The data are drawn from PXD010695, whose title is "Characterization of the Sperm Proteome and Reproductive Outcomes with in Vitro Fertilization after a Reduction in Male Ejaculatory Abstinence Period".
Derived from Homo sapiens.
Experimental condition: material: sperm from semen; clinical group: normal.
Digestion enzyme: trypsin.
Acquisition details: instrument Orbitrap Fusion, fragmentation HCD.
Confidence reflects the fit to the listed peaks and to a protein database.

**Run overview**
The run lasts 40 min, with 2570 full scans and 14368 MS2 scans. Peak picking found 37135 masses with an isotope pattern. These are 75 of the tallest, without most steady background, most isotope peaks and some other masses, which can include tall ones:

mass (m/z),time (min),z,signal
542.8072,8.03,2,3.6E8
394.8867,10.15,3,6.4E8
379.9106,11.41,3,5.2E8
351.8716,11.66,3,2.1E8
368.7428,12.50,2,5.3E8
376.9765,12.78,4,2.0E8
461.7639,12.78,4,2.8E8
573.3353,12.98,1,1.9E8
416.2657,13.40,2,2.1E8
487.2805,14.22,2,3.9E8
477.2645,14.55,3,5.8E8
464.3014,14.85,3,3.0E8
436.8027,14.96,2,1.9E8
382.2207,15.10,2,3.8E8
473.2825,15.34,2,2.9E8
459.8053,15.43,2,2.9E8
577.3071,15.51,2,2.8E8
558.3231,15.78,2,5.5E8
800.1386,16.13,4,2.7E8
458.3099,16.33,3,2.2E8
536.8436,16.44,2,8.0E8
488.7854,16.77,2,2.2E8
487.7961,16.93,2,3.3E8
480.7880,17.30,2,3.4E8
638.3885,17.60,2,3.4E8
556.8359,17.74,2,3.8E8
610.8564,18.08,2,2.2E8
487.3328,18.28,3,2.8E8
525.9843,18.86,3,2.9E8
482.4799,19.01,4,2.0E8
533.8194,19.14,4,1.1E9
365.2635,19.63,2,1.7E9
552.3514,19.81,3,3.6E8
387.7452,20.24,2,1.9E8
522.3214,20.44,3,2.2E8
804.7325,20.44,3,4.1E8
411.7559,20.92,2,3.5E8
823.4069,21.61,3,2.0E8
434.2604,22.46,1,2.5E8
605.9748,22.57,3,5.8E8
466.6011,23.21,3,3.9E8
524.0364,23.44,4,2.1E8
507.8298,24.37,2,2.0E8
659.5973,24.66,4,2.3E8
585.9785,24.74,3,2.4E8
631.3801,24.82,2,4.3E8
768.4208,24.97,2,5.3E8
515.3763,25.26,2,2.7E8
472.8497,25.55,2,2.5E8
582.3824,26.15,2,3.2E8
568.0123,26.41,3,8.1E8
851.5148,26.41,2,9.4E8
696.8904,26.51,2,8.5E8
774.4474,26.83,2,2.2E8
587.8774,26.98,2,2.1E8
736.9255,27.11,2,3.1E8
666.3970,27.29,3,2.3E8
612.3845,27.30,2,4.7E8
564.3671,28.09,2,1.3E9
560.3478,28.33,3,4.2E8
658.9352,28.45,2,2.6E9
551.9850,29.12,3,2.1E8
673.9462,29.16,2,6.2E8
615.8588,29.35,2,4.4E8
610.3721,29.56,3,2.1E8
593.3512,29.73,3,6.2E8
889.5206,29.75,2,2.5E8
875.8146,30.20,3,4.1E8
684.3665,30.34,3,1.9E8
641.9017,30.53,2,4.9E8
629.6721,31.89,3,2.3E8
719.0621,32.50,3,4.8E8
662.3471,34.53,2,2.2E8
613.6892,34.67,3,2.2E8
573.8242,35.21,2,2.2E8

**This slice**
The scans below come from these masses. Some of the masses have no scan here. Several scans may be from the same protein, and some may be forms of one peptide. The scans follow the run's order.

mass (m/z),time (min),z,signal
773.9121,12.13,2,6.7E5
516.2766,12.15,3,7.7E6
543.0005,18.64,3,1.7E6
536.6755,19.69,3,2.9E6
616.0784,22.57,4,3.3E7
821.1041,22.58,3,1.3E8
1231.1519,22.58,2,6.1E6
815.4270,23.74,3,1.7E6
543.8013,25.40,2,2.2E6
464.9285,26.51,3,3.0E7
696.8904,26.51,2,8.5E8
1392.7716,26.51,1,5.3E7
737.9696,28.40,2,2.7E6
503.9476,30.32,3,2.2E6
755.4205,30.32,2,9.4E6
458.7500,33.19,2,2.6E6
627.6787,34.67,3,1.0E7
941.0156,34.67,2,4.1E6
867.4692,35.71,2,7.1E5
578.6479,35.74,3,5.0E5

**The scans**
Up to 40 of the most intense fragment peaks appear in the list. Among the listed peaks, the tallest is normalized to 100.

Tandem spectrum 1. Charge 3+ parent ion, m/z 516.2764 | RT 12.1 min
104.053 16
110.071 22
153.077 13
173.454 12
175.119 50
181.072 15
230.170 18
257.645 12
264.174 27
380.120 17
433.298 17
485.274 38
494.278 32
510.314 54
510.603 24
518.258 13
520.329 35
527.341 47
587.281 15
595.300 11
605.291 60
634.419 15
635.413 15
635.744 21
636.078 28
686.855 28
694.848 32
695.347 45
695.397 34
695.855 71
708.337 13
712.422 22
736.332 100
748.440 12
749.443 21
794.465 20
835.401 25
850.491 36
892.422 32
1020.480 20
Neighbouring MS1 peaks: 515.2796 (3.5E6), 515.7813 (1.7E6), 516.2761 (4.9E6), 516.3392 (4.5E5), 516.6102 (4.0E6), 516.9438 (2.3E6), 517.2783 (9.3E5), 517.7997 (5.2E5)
Proposed peptide: [TMT6plex]-QC[Carbamidomethyl]SMVGQPVRR, 99%
Peak identities: 175.119 = y1, 527.341 = y4, 264.174 = y4++, 712.422 = y6, 595.300 = y10++, 518.258 = b2, 605.291 = b3, 736.332 = b4, 835.401 = b5, 892.422 = b6, 1020.480 = b7, 686.855 = b10++, 510.314 = y4-NH3, 695.397 = y6-NH3, 794.465 = y7-NH3, 587.281 = b3-H2O, 708.337 = a4, 510.603 = parent-NH3+++, 104.053 = Imm-M, 230.170 = whole tag

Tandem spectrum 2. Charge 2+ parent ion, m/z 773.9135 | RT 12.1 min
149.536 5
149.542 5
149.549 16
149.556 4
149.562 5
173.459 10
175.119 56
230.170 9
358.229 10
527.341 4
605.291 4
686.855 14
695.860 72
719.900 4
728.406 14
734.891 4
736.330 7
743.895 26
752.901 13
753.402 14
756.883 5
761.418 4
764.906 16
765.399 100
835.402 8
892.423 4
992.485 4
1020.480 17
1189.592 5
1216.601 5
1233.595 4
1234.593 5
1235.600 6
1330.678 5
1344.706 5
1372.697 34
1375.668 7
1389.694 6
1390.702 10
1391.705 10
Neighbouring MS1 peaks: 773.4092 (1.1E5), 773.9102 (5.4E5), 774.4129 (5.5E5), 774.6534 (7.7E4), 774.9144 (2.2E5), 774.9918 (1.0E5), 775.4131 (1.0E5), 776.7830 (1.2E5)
Same neutral mass as scan 1, in a different charge state and at about the same time. The peaks in common include scan 1's b3, b4, b5, b6, b7, b10++, y1 and y4.
Proposed peptide: [TMT6plex]-QC[Carbamidomethyl]SMVGQPVRR, 99%
Peak identities: 175.119 = y1, 527.341 = y4, 1189.592 = y10, 358.229 = b1, 605.291 = b3, 736.330 = b4, 835.402 = b5, 892.423 = b6, 1020.480 = b7, 1216.601 = b9, 1372.697 = b10, 686.855 = b10++, 992.485 = a7, 1344.706 = a10, 764.906 = parent-H2O++, 765.399 = parent-NH3++, 230.170 = whole tag

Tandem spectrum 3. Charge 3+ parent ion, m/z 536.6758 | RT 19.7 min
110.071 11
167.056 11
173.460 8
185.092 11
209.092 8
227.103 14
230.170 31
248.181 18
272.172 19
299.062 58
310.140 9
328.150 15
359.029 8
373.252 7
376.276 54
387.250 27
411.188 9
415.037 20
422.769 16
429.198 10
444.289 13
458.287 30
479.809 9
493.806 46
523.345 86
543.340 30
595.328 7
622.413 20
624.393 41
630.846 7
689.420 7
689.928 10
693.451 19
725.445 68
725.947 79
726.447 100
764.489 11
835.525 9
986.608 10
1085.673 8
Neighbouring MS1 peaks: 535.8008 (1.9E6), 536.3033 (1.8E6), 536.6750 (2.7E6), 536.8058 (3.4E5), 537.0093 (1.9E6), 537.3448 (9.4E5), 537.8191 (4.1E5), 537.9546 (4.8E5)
Proposed peptide: [TMT6plex]-K[TMT6plex]GEAAAVFK[TMT6plex], 99%
Peak identities: 376.276 = y1, 523.345 = y2, 622.413 = y3, 693.451 = y4, 764.489 = y5, 835.525 = y6, 387.250 = b3++, 422.769 = b4++, 458.287 = b5++, 986.608 = b6, 493.806 = b6++, 1085.673 = b7, 543.340 = b7++, 230.170 = whole tag

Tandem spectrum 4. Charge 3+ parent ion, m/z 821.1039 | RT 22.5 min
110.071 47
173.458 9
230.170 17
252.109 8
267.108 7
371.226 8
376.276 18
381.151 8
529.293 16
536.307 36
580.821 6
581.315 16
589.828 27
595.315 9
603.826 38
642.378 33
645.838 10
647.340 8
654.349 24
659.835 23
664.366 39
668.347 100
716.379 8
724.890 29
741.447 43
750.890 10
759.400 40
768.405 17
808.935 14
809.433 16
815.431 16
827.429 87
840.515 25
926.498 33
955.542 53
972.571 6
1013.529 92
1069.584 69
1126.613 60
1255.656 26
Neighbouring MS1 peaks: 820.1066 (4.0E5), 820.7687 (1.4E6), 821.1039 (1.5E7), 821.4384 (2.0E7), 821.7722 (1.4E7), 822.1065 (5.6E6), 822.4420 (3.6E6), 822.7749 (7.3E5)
Proposed peptide: [TMT6plex]-NGQLVVDNHEISVYQC[Carbamidomethyl]K[TMT6plex], 99%
Peak identities: 376.276 = y1, 536.307 = y2, 664.366 = y3, 827.429 = y4, 926.498 = y5, 1013.529 = y6, 1126.613 = y7, 1255.656 = y8, 529.293 = b3, 642.378 = b4, 741.447 = b5, 840.515 = b6, 955.542 = b7, 1069.584 = b8, 603.826 = b9++, 668.347 = b10++, 724.890 = b11++, 768.405 = b12++, 647.340 = y3-NH3, 595.315 = b9-NH3++, 659.835 = b10-NH3++, 716.379 = b11-NH3++, 759.400 = b12-H2O++, 808.935 = b13-H2O++, 809.433 = b13-NH3++, 815.431 = parent-NH3+++, 252.109 = int. NH, 267.108 = int. HE, 381.151 = int. NHE, 110.071 = Imm-H, 230.170 = whole tag

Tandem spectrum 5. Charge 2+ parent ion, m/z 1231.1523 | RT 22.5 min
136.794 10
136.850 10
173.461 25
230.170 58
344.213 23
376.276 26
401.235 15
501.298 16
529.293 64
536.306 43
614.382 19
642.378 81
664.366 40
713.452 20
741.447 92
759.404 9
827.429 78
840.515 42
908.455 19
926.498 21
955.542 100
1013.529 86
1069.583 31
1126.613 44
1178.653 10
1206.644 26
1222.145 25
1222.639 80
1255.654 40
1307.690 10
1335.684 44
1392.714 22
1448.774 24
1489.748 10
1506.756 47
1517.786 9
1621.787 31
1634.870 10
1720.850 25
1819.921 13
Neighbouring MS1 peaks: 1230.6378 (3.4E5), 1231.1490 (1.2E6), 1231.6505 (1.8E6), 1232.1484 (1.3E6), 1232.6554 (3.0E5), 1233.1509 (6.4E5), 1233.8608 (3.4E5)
Same neutral mass as scan 4, at another charge and at about the same time. The peaks in common include that scan's y1, y2, y3, y4, y5, y6, y7 and y8.
Proposed peptide: [TMT6plex]-NGQLVVDNHEISVYQC[Carbamidomethyl]K[TMT6plex], 99%
Peak identities: 376.276 = y1, 536.306 = y2, 664.366 = y3, 827.429 = y4, 926.498 = y5, 1013.529 = y6, 1126.613 = y7, 1255.654 = y8, 1392.714 = y9, 1506.756 = y10, 1621.787 = y11, 1720.850 = y12, 1819.921 = y13, 344.213 = b1, 401.235 = b2, 529.293 = b3, 642.378 = b4, 741.447 = b5, 840.515 = b6, 955.542 = b7, 1069.583 = b8, 1206.644 = b9, 1335.684 = b10, 1448.774 = b11, 1634.870 = b13, 1517.786 = b12-H2O, 759.404 = b12-H2O++, 501.298 = a3, 614.382 = a4, 713.452 = a5, 1178.653 = a9, 1307.690 = a10, 1222.145 = parent-H2O++, 1222.639 = parent-NH3++, 230.170 = whole tag

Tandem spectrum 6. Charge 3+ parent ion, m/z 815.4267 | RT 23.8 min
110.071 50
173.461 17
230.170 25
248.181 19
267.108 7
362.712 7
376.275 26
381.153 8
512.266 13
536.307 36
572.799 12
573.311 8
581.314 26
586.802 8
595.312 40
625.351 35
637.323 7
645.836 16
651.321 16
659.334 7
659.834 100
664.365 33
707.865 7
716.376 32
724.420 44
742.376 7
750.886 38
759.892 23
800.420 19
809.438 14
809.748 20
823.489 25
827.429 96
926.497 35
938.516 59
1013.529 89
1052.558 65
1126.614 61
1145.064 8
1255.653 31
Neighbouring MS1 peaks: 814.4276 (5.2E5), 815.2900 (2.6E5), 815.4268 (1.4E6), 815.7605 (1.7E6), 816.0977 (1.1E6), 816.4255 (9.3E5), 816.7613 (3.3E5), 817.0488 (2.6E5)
Proposed peptide: [TMT6plex]-NGQ[Ammonia-loss]LVVDNHEISVYQC[Carbamidomethyl]K[TMT6plex], 45%; alternatively [TMT6plex]-N[Ammonia-loss]GQLVVDNHEISVYQC[Carbamidomethyl]K[TMT6plex], 25%
Peak identities, assuming the first: 376.275 = y1, 536.307 = y2, 664.365 = y3, 827.429 = y4, 926.497 = y5, 1013.529 = y6, 1126.614 = y7, 1255.653 = y8, 512.266 = b3, 625.351 = b4, 724.420 = b5, 823.489 = b6, 938.516 = b7, 1052.558 = b8, 595.312 = b9++, 659.834 = b10++, 716.376 = b11++, 759.892 = b12++, 586.802 = b9-NH3++, 651.321 = b10-NH3++, 707.865 = b11-NH3++, 750.886 = b12-H2O++, 800.420 = b13-H2O++, 809.748 = parent-NH3+++, 267.108 = int. HE, 381.153 = int. NHE, 110.071 = Imm-H, 230.170 = whole tag

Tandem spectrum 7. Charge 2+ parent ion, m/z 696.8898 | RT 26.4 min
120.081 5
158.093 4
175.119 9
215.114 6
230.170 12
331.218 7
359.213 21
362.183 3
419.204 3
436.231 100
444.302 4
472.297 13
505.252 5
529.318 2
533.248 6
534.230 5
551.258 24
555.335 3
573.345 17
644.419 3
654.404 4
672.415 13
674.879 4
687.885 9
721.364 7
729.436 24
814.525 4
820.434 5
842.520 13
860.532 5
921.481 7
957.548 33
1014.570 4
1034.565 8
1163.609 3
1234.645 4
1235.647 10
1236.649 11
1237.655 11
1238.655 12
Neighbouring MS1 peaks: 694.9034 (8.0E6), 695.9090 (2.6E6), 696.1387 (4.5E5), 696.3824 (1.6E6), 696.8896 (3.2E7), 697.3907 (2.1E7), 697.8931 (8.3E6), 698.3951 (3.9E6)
Proposed peptide: [TMT6plex]-ELTVGIN[Deamidated]GFGR, 99%
Peak identities: 175.119 = y1, 436.231 = y4, 551.258 = y5, 721.364 = y7, 820.434 = y8, 921.481 = y9, 1034.565 = y10, 359.213 = b1, 472.297 = b2, 573.345 = b3, 672.415 = b4, 729.436 = b5, 842.520 = b6, 957.548 = b7, 1014.570 = b8, 158.093 = y1-NH3, 215.114 = y2-NH3, 362.183 = y3-NH3, 419.204 = y4-NH3, 534.230 = y5-NH3, 555.335 = b3-H2O, 654.404 = b4-H2O, 331.218 = a1, 444.302 = a2, 644.419 = a4, 814.525 = a6, 687.885 = parent-H2O++, 120.081 = Imm-F, 230.170 = whole tag

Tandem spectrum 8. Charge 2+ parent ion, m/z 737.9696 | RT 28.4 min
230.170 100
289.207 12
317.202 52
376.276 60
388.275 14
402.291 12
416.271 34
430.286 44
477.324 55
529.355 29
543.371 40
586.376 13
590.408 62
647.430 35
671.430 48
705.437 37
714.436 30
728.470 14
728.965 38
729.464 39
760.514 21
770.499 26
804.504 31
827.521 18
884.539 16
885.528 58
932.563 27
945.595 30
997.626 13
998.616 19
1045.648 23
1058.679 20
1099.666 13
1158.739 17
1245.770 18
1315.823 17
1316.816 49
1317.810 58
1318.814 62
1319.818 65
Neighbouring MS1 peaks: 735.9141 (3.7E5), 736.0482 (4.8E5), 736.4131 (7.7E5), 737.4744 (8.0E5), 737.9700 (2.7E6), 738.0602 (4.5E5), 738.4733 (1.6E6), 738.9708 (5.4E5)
Proposed peptide: [TMT6plex]-SLLQVDLTK[TMT6plex], 99%
Peak identities: 376.276 = y1, 477.324 = y2, 590.408 = y3, 705.437 = y4, 804.504 = y5, 932.563 = y6, 1045.648 = y7, 1158.739 = y8, 317.202 = b1, 430.286 = b2, 543.371 = b3, 671.430 = b4, 770.499 = b5, 885.528 = b6, 998.616 = b7, 1099.666 = b8, 289.207 = a1, 402.291 = a2, 728.965 = parent-H2O++, 230.170 = whole tag, 729.464 = parent-H2O++ M+1
Further peaks fit a co-eluting peptide: [TMT6plex]-SVLGQLGITK[TMT6plex]/2 at m/z 737.48, with 416.271 = b2, 529.355 = b3, 586.376 = b4, 647.430 = y4, 714.436 = b5, 760.514 = y5, 827.521 = b6, 884.539 = b7, 945.595 = y7, 997.626 = b8, 1058.679 = y8

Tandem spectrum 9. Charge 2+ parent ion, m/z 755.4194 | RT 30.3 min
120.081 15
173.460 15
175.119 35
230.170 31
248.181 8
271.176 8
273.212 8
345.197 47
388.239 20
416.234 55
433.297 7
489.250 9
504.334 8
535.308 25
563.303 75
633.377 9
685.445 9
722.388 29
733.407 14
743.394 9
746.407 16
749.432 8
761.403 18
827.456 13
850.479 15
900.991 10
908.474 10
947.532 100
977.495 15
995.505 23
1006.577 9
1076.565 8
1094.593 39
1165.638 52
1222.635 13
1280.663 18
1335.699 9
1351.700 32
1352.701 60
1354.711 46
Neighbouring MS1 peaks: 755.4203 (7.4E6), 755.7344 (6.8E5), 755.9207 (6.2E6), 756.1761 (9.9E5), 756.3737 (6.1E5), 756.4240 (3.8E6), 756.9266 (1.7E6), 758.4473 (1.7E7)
Proposed peptide: [TMT6plex]-DAFPTFSVQLR, 99%
Peak identities: 175.119 = y1, 749.432 = y6, 850.479 = y7, 947.532 = y8, 1165.638 = y10, 345.197 = b1, 416.234 = b2, 563.303 = b3, 761.403 = b5, 908.474 = b6, 995.505 = b7, 1222.635 = b9, 271.176 = y2-NH3, 743.394 = b5-H2O, 977.495 = b7-H2O, 1076.565 = b8-H2O, 388.239 = a2, 535.308 = a3, 733.407 = a5, 746.407 = parent-H2O++, 120.081 = Imm-F, 230.170 = whole tag

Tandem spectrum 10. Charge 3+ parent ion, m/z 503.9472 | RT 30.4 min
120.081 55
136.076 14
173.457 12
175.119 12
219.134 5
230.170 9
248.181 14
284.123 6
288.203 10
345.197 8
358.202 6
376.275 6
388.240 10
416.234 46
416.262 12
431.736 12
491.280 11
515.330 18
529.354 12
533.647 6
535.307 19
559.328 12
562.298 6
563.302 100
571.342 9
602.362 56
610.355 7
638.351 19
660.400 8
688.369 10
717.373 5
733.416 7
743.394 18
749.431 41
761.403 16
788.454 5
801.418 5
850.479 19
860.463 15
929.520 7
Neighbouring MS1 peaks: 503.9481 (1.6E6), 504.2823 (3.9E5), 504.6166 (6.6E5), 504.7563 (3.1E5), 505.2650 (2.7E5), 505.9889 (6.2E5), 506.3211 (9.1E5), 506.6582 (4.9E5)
The same neutral mass as scan 9, in a different charge state and at about the same time. The peaks in common include scan 9's b1, b2, b3, b5, y1, y6 and y7.
Proposed peptide: [TMT6plex]-DAFPTFSVQLR, 99%
Peak identities: 175.119 = y1, 288.203 = y2, 416.262 = y3, 515.330 = y4, 602.362 = y5, 749.431 = y6, 850.479 = y7, 345.197 = b1, 416.234 = b2, 563.302 = b3, 761.403 = b5, 929.520 = y8-H2O, 743.394 = b5-H2O, 388.240 = a2, 535.307 = a3, 120.081 = Imm-F, 230.170 = whole tag

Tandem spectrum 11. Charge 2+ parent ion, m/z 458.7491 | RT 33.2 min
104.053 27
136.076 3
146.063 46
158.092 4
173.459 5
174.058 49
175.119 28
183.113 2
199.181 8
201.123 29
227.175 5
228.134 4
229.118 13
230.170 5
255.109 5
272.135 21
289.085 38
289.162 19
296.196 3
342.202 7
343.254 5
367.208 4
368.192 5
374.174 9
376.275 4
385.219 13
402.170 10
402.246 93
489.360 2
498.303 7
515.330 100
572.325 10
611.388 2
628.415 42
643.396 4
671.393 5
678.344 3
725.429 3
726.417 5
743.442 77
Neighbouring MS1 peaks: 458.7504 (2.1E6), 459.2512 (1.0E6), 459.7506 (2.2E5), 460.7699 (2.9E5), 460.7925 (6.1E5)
Proposed peptide: [Acetyl]-MDLILNR, 99%
Peak identities: 175.119 = y1, 289.162 = y2, 402.246 = y3, 515.330 = y4, 628.415 = y5, 743.442 = y6, 174.058 = b1, 289.085 = b2, 402.170 = b3, 158.092 = y1-NH3, 272.135 = y2-NH3, 385.219 = y3-NH3, 498.303 = y4-NH3, 611.388 = y5-NH3, 725.429 = y6-H2O, 726.417 = y6-NH3, 146.063 = a1, 374.174 = a3, 199.181 = int. LI-CO, 201.123 = int. DL-CO, 227.175 = int. LI, 228.134 = int. LN, 229.118 = int. DL, 342.202 = int. DLI, 104.053 = Imm-M

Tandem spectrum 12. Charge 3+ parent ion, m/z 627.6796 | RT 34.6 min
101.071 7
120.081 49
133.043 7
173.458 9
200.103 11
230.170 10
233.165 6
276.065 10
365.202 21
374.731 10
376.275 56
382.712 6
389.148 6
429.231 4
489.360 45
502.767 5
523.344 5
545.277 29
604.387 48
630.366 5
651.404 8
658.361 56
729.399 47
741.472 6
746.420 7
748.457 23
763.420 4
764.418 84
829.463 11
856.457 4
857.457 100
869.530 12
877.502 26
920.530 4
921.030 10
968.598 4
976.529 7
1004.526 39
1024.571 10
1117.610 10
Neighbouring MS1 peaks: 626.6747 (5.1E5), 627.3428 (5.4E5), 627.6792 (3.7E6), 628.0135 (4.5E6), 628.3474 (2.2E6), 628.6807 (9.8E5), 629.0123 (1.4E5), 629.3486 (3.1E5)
Proposed peptide: [TMT6plex]-EGEIAQFLC[Carbamidomethyl]DIK[TMT6plex], 99%
Peak identities: 376.275 = y1, 489.360 = y2, 604.387 = y3, 764.418 = y4, 382.712 = y4++, 877.502 = y5, 1024.571 = y6, 545.277 = b3, 658.361 = b4, 729.399 = b5, 857.457 = b6, 1004.526 = b7, 1117.610 = b8, 630.366 = a4, 829.463 = a6, 976.529 = a7, 200.103 = int. AQ, 276.065 = int. C[Carbamidomethyl]D, 389.148 = int. LC[Carbamidomethyl]D, 101.071 = Imm-Q, 120.081 = Imm-F, 133.043 = Imm-C(cam), 230.170 = whole tag

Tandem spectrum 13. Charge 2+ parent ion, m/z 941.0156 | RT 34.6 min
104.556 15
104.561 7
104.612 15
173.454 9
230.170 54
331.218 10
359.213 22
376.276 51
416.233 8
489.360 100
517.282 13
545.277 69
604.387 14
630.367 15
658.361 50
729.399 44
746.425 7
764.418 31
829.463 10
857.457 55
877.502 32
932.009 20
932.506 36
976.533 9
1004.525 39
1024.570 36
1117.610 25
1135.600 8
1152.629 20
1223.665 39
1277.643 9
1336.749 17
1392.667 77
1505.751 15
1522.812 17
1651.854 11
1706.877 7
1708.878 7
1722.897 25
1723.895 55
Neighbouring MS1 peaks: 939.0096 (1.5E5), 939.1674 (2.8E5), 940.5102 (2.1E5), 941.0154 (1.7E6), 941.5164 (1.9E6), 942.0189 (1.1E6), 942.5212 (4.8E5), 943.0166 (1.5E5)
The same neutral mass as scan 12, at another charge and at about the same time. The peaks in common include that scan's b7, b8, y1, y2, y3, y4, y5 and y6.
Proposed peptide: [TMT6plex]-EGEIAQFLC[Carbamidomethyl]DIK[TMT6plex], 99%
Peak identities: 376.276 = y1, 489.360 = y2, 604.387 = y3, 764.418 = y4, 877.502 = y5, 1024.570 = y6, 1152.629 = y7, 1223.665 = y8, 1336.749 = y9, 1522.812 = y11, 359.213 = b1, 416.233 = b2, 545.277 = b3, 658.361 = b4, 729.399 = b5, 857.457 = b6, 1004.525 = b7, 1117.610 = b8, 1277.643 = b9, 1392.667 = b10, 1505.751 = b11, 1135.600 = y7-NH3, 331.218 = a1, 517.282 = a3, 630.367 = a4, 829.463 = a6, 976.533 = a7, 932.009 = parent-H2O++, 932.506 = parent-NH3++, 230.170 = whole tag

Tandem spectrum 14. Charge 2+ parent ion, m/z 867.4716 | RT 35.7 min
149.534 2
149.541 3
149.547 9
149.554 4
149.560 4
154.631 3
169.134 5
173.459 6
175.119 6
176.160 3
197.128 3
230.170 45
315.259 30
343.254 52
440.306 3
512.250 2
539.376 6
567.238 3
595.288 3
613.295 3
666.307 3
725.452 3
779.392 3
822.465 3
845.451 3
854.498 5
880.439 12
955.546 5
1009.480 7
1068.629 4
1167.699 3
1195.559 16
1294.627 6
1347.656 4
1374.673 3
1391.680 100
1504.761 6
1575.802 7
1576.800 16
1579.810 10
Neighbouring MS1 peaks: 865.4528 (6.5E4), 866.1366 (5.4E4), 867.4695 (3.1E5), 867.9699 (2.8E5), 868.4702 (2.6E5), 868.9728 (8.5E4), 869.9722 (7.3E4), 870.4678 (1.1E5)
Proposed peptide: [TMT6plex]-LPVWETIVC[Carbamidomethyl]TMR, 99%
Peak identities: 175.119 = y1, 567.238 = y4, 666.307 = y5, 779.392 = y6, 880.439 = y7, 1009.480 = y8, 1195.559 = y9, 1294.627 = y10, 1391.680 = y11, 343.254 = b1, 440.306 = b2, 539.376 = b3, 725.452 = b4, 854.498 = b5, 955.546 = b6, 1068.629 = b7, 1167.699 = b8, 315.259 = a1, 169.134 = int. PV-CO, 197.128 = int. PV, 512.250 = int. PVWE, 613.295 = int. PVWET, 230.170 = whole tag

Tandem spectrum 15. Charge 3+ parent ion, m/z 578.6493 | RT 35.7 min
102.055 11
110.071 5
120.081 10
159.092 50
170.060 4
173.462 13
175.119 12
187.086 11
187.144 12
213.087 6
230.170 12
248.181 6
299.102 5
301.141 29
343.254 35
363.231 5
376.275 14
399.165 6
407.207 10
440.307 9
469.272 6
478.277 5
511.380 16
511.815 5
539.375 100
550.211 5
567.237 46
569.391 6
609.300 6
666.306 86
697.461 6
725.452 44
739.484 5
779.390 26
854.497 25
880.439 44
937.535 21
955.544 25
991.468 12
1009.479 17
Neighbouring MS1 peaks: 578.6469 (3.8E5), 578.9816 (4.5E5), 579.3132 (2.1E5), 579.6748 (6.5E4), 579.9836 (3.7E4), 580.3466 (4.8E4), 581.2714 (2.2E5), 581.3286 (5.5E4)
Same neutral mass as scan 14, at another charge and at about the same time. Recurring here: scan 14's b5, b6, y1, y4, y5, y6, y7 and y8.
Proposed peptide: [TMT6plex]-LPVWETIVC[Carbamidomethyl]TMR, 99%
Peak identities: 175.119 = y1, 407.207 = y3, 567.237 = y4, 666.306 = y5, 779.390 = y6, 880.439 = y7, 1009.479 = y8, 343.254 = b1, 440.307 = b2, 539.375 = b3, 725.452 = b4, 854.497 = b5, 955.544 = b6, 550.211 = y4-NH3, 991.468 = y8-H2O, 937.535 = b6-H2O, 511.380 = a3, 697.461 = a4, 102.055 = Imm-E, 159.092 = Imm-W, 230.170 = whole tag

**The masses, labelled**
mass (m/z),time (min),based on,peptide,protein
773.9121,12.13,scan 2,[TMT6plex]-QC[Carbamidomethyl]SMVGQPVRR,MUC6
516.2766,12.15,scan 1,[TMT6plex]-QC[Carbamidomethyl]SMVGQPVRR,MUC6
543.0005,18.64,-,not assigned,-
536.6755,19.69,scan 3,[TMT6plex]-K[TMT6plex]GEAAAVFK[TMT6plex],BBS7
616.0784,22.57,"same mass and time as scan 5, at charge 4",[TMT6plex]-NGQLVVDNHEISVYQC[Carbamidomethyl]K[TMT6plex],GAPDHS
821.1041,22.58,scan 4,[TMT6plex]-NGQLVVDNHEISVYQC[Carbamidomethyl]K[TMT6plex],GAPDHS
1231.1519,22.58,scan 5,[TMT6plex]-NGQLVVDNHEISVYQC[Carbamidomethyl]K[TMT6plex],GAPDHS
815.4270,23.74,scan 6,[TMT6plex]-NGQ[Ammonia-loss]LVVDNHEISVYQC[Carbamidomethyl]K[TMT6plex] (only a guess),"GAPDHS, if the peptide is right"
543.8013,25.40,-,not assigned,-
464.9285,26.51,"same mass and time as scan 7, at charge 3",[TMT6plex]-ELTVGIN[Deamidated]GFGR,GAPDHS
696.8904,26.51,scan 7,[TMT6plex]-ELTVGIN[Deamidated]GFGR,GAPDHS
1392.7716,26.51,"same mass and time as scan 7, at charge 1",[TMT6plex]-ELTVGIN[Deamidated]GFGR,GAPDHS
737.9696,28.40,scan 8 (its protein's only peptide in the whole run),[TMT6plex]-SLLQVDLTK[TMT6plex],PRKACG (rests on one peptide)
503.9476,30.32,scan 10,[TMT6plex]-DAFPTFSVQLR,MUC6
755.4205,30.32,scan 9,[TMT6plex]-DAFPTFSVQLR,MUC6
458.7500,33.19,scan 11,[Acetyl]-MDLILNR,BBS7
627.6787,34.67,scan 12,[TMT6plex]-EGEIAQFLC[Carbamidomethyl]DIK[TMT6plex],AIP
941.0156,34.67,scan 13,[TMT6plex]-EGEIAQFLC[Carbamidomethyl]DIK[TMT6plex],AIP
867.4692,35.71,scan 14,[TMT6plex]-LPVWETIVC[Carbamidomethyl]TMR,AIP
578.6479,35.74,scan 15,[TMT6plex]-LPVWETIVC[Carbamidomethyl]TMR,AIP

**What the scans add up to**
- Scans 1, 2, 9 and 10: 2 peptides of Mucin-6 (MUC6, Q6W4X9). These scans cover residues 77-87 and 280-290 of its 2439 residues.
- Scans 3 and 11: 2 peptides of BBSome complex member BBS7 (BBS7, Q8IWZ6). These scans cover residues 1-7 and 51-59 of its 715 residues.
- Scans 4, 5 and 7: 2 peptides of Glyceraldehyde-3-phosphate dehydrogenase, testis-specific (GAPDHS, O14556). These scans cover residues 75-85 and 135-151 of its 408 residues. Scan 6 may belong here too.
- Scans 12, 13, 14 and 15: 2 peptides of AH receptor-interacting protein (AIP, O00170). These scans cover residues 70-93 of its 330 residues.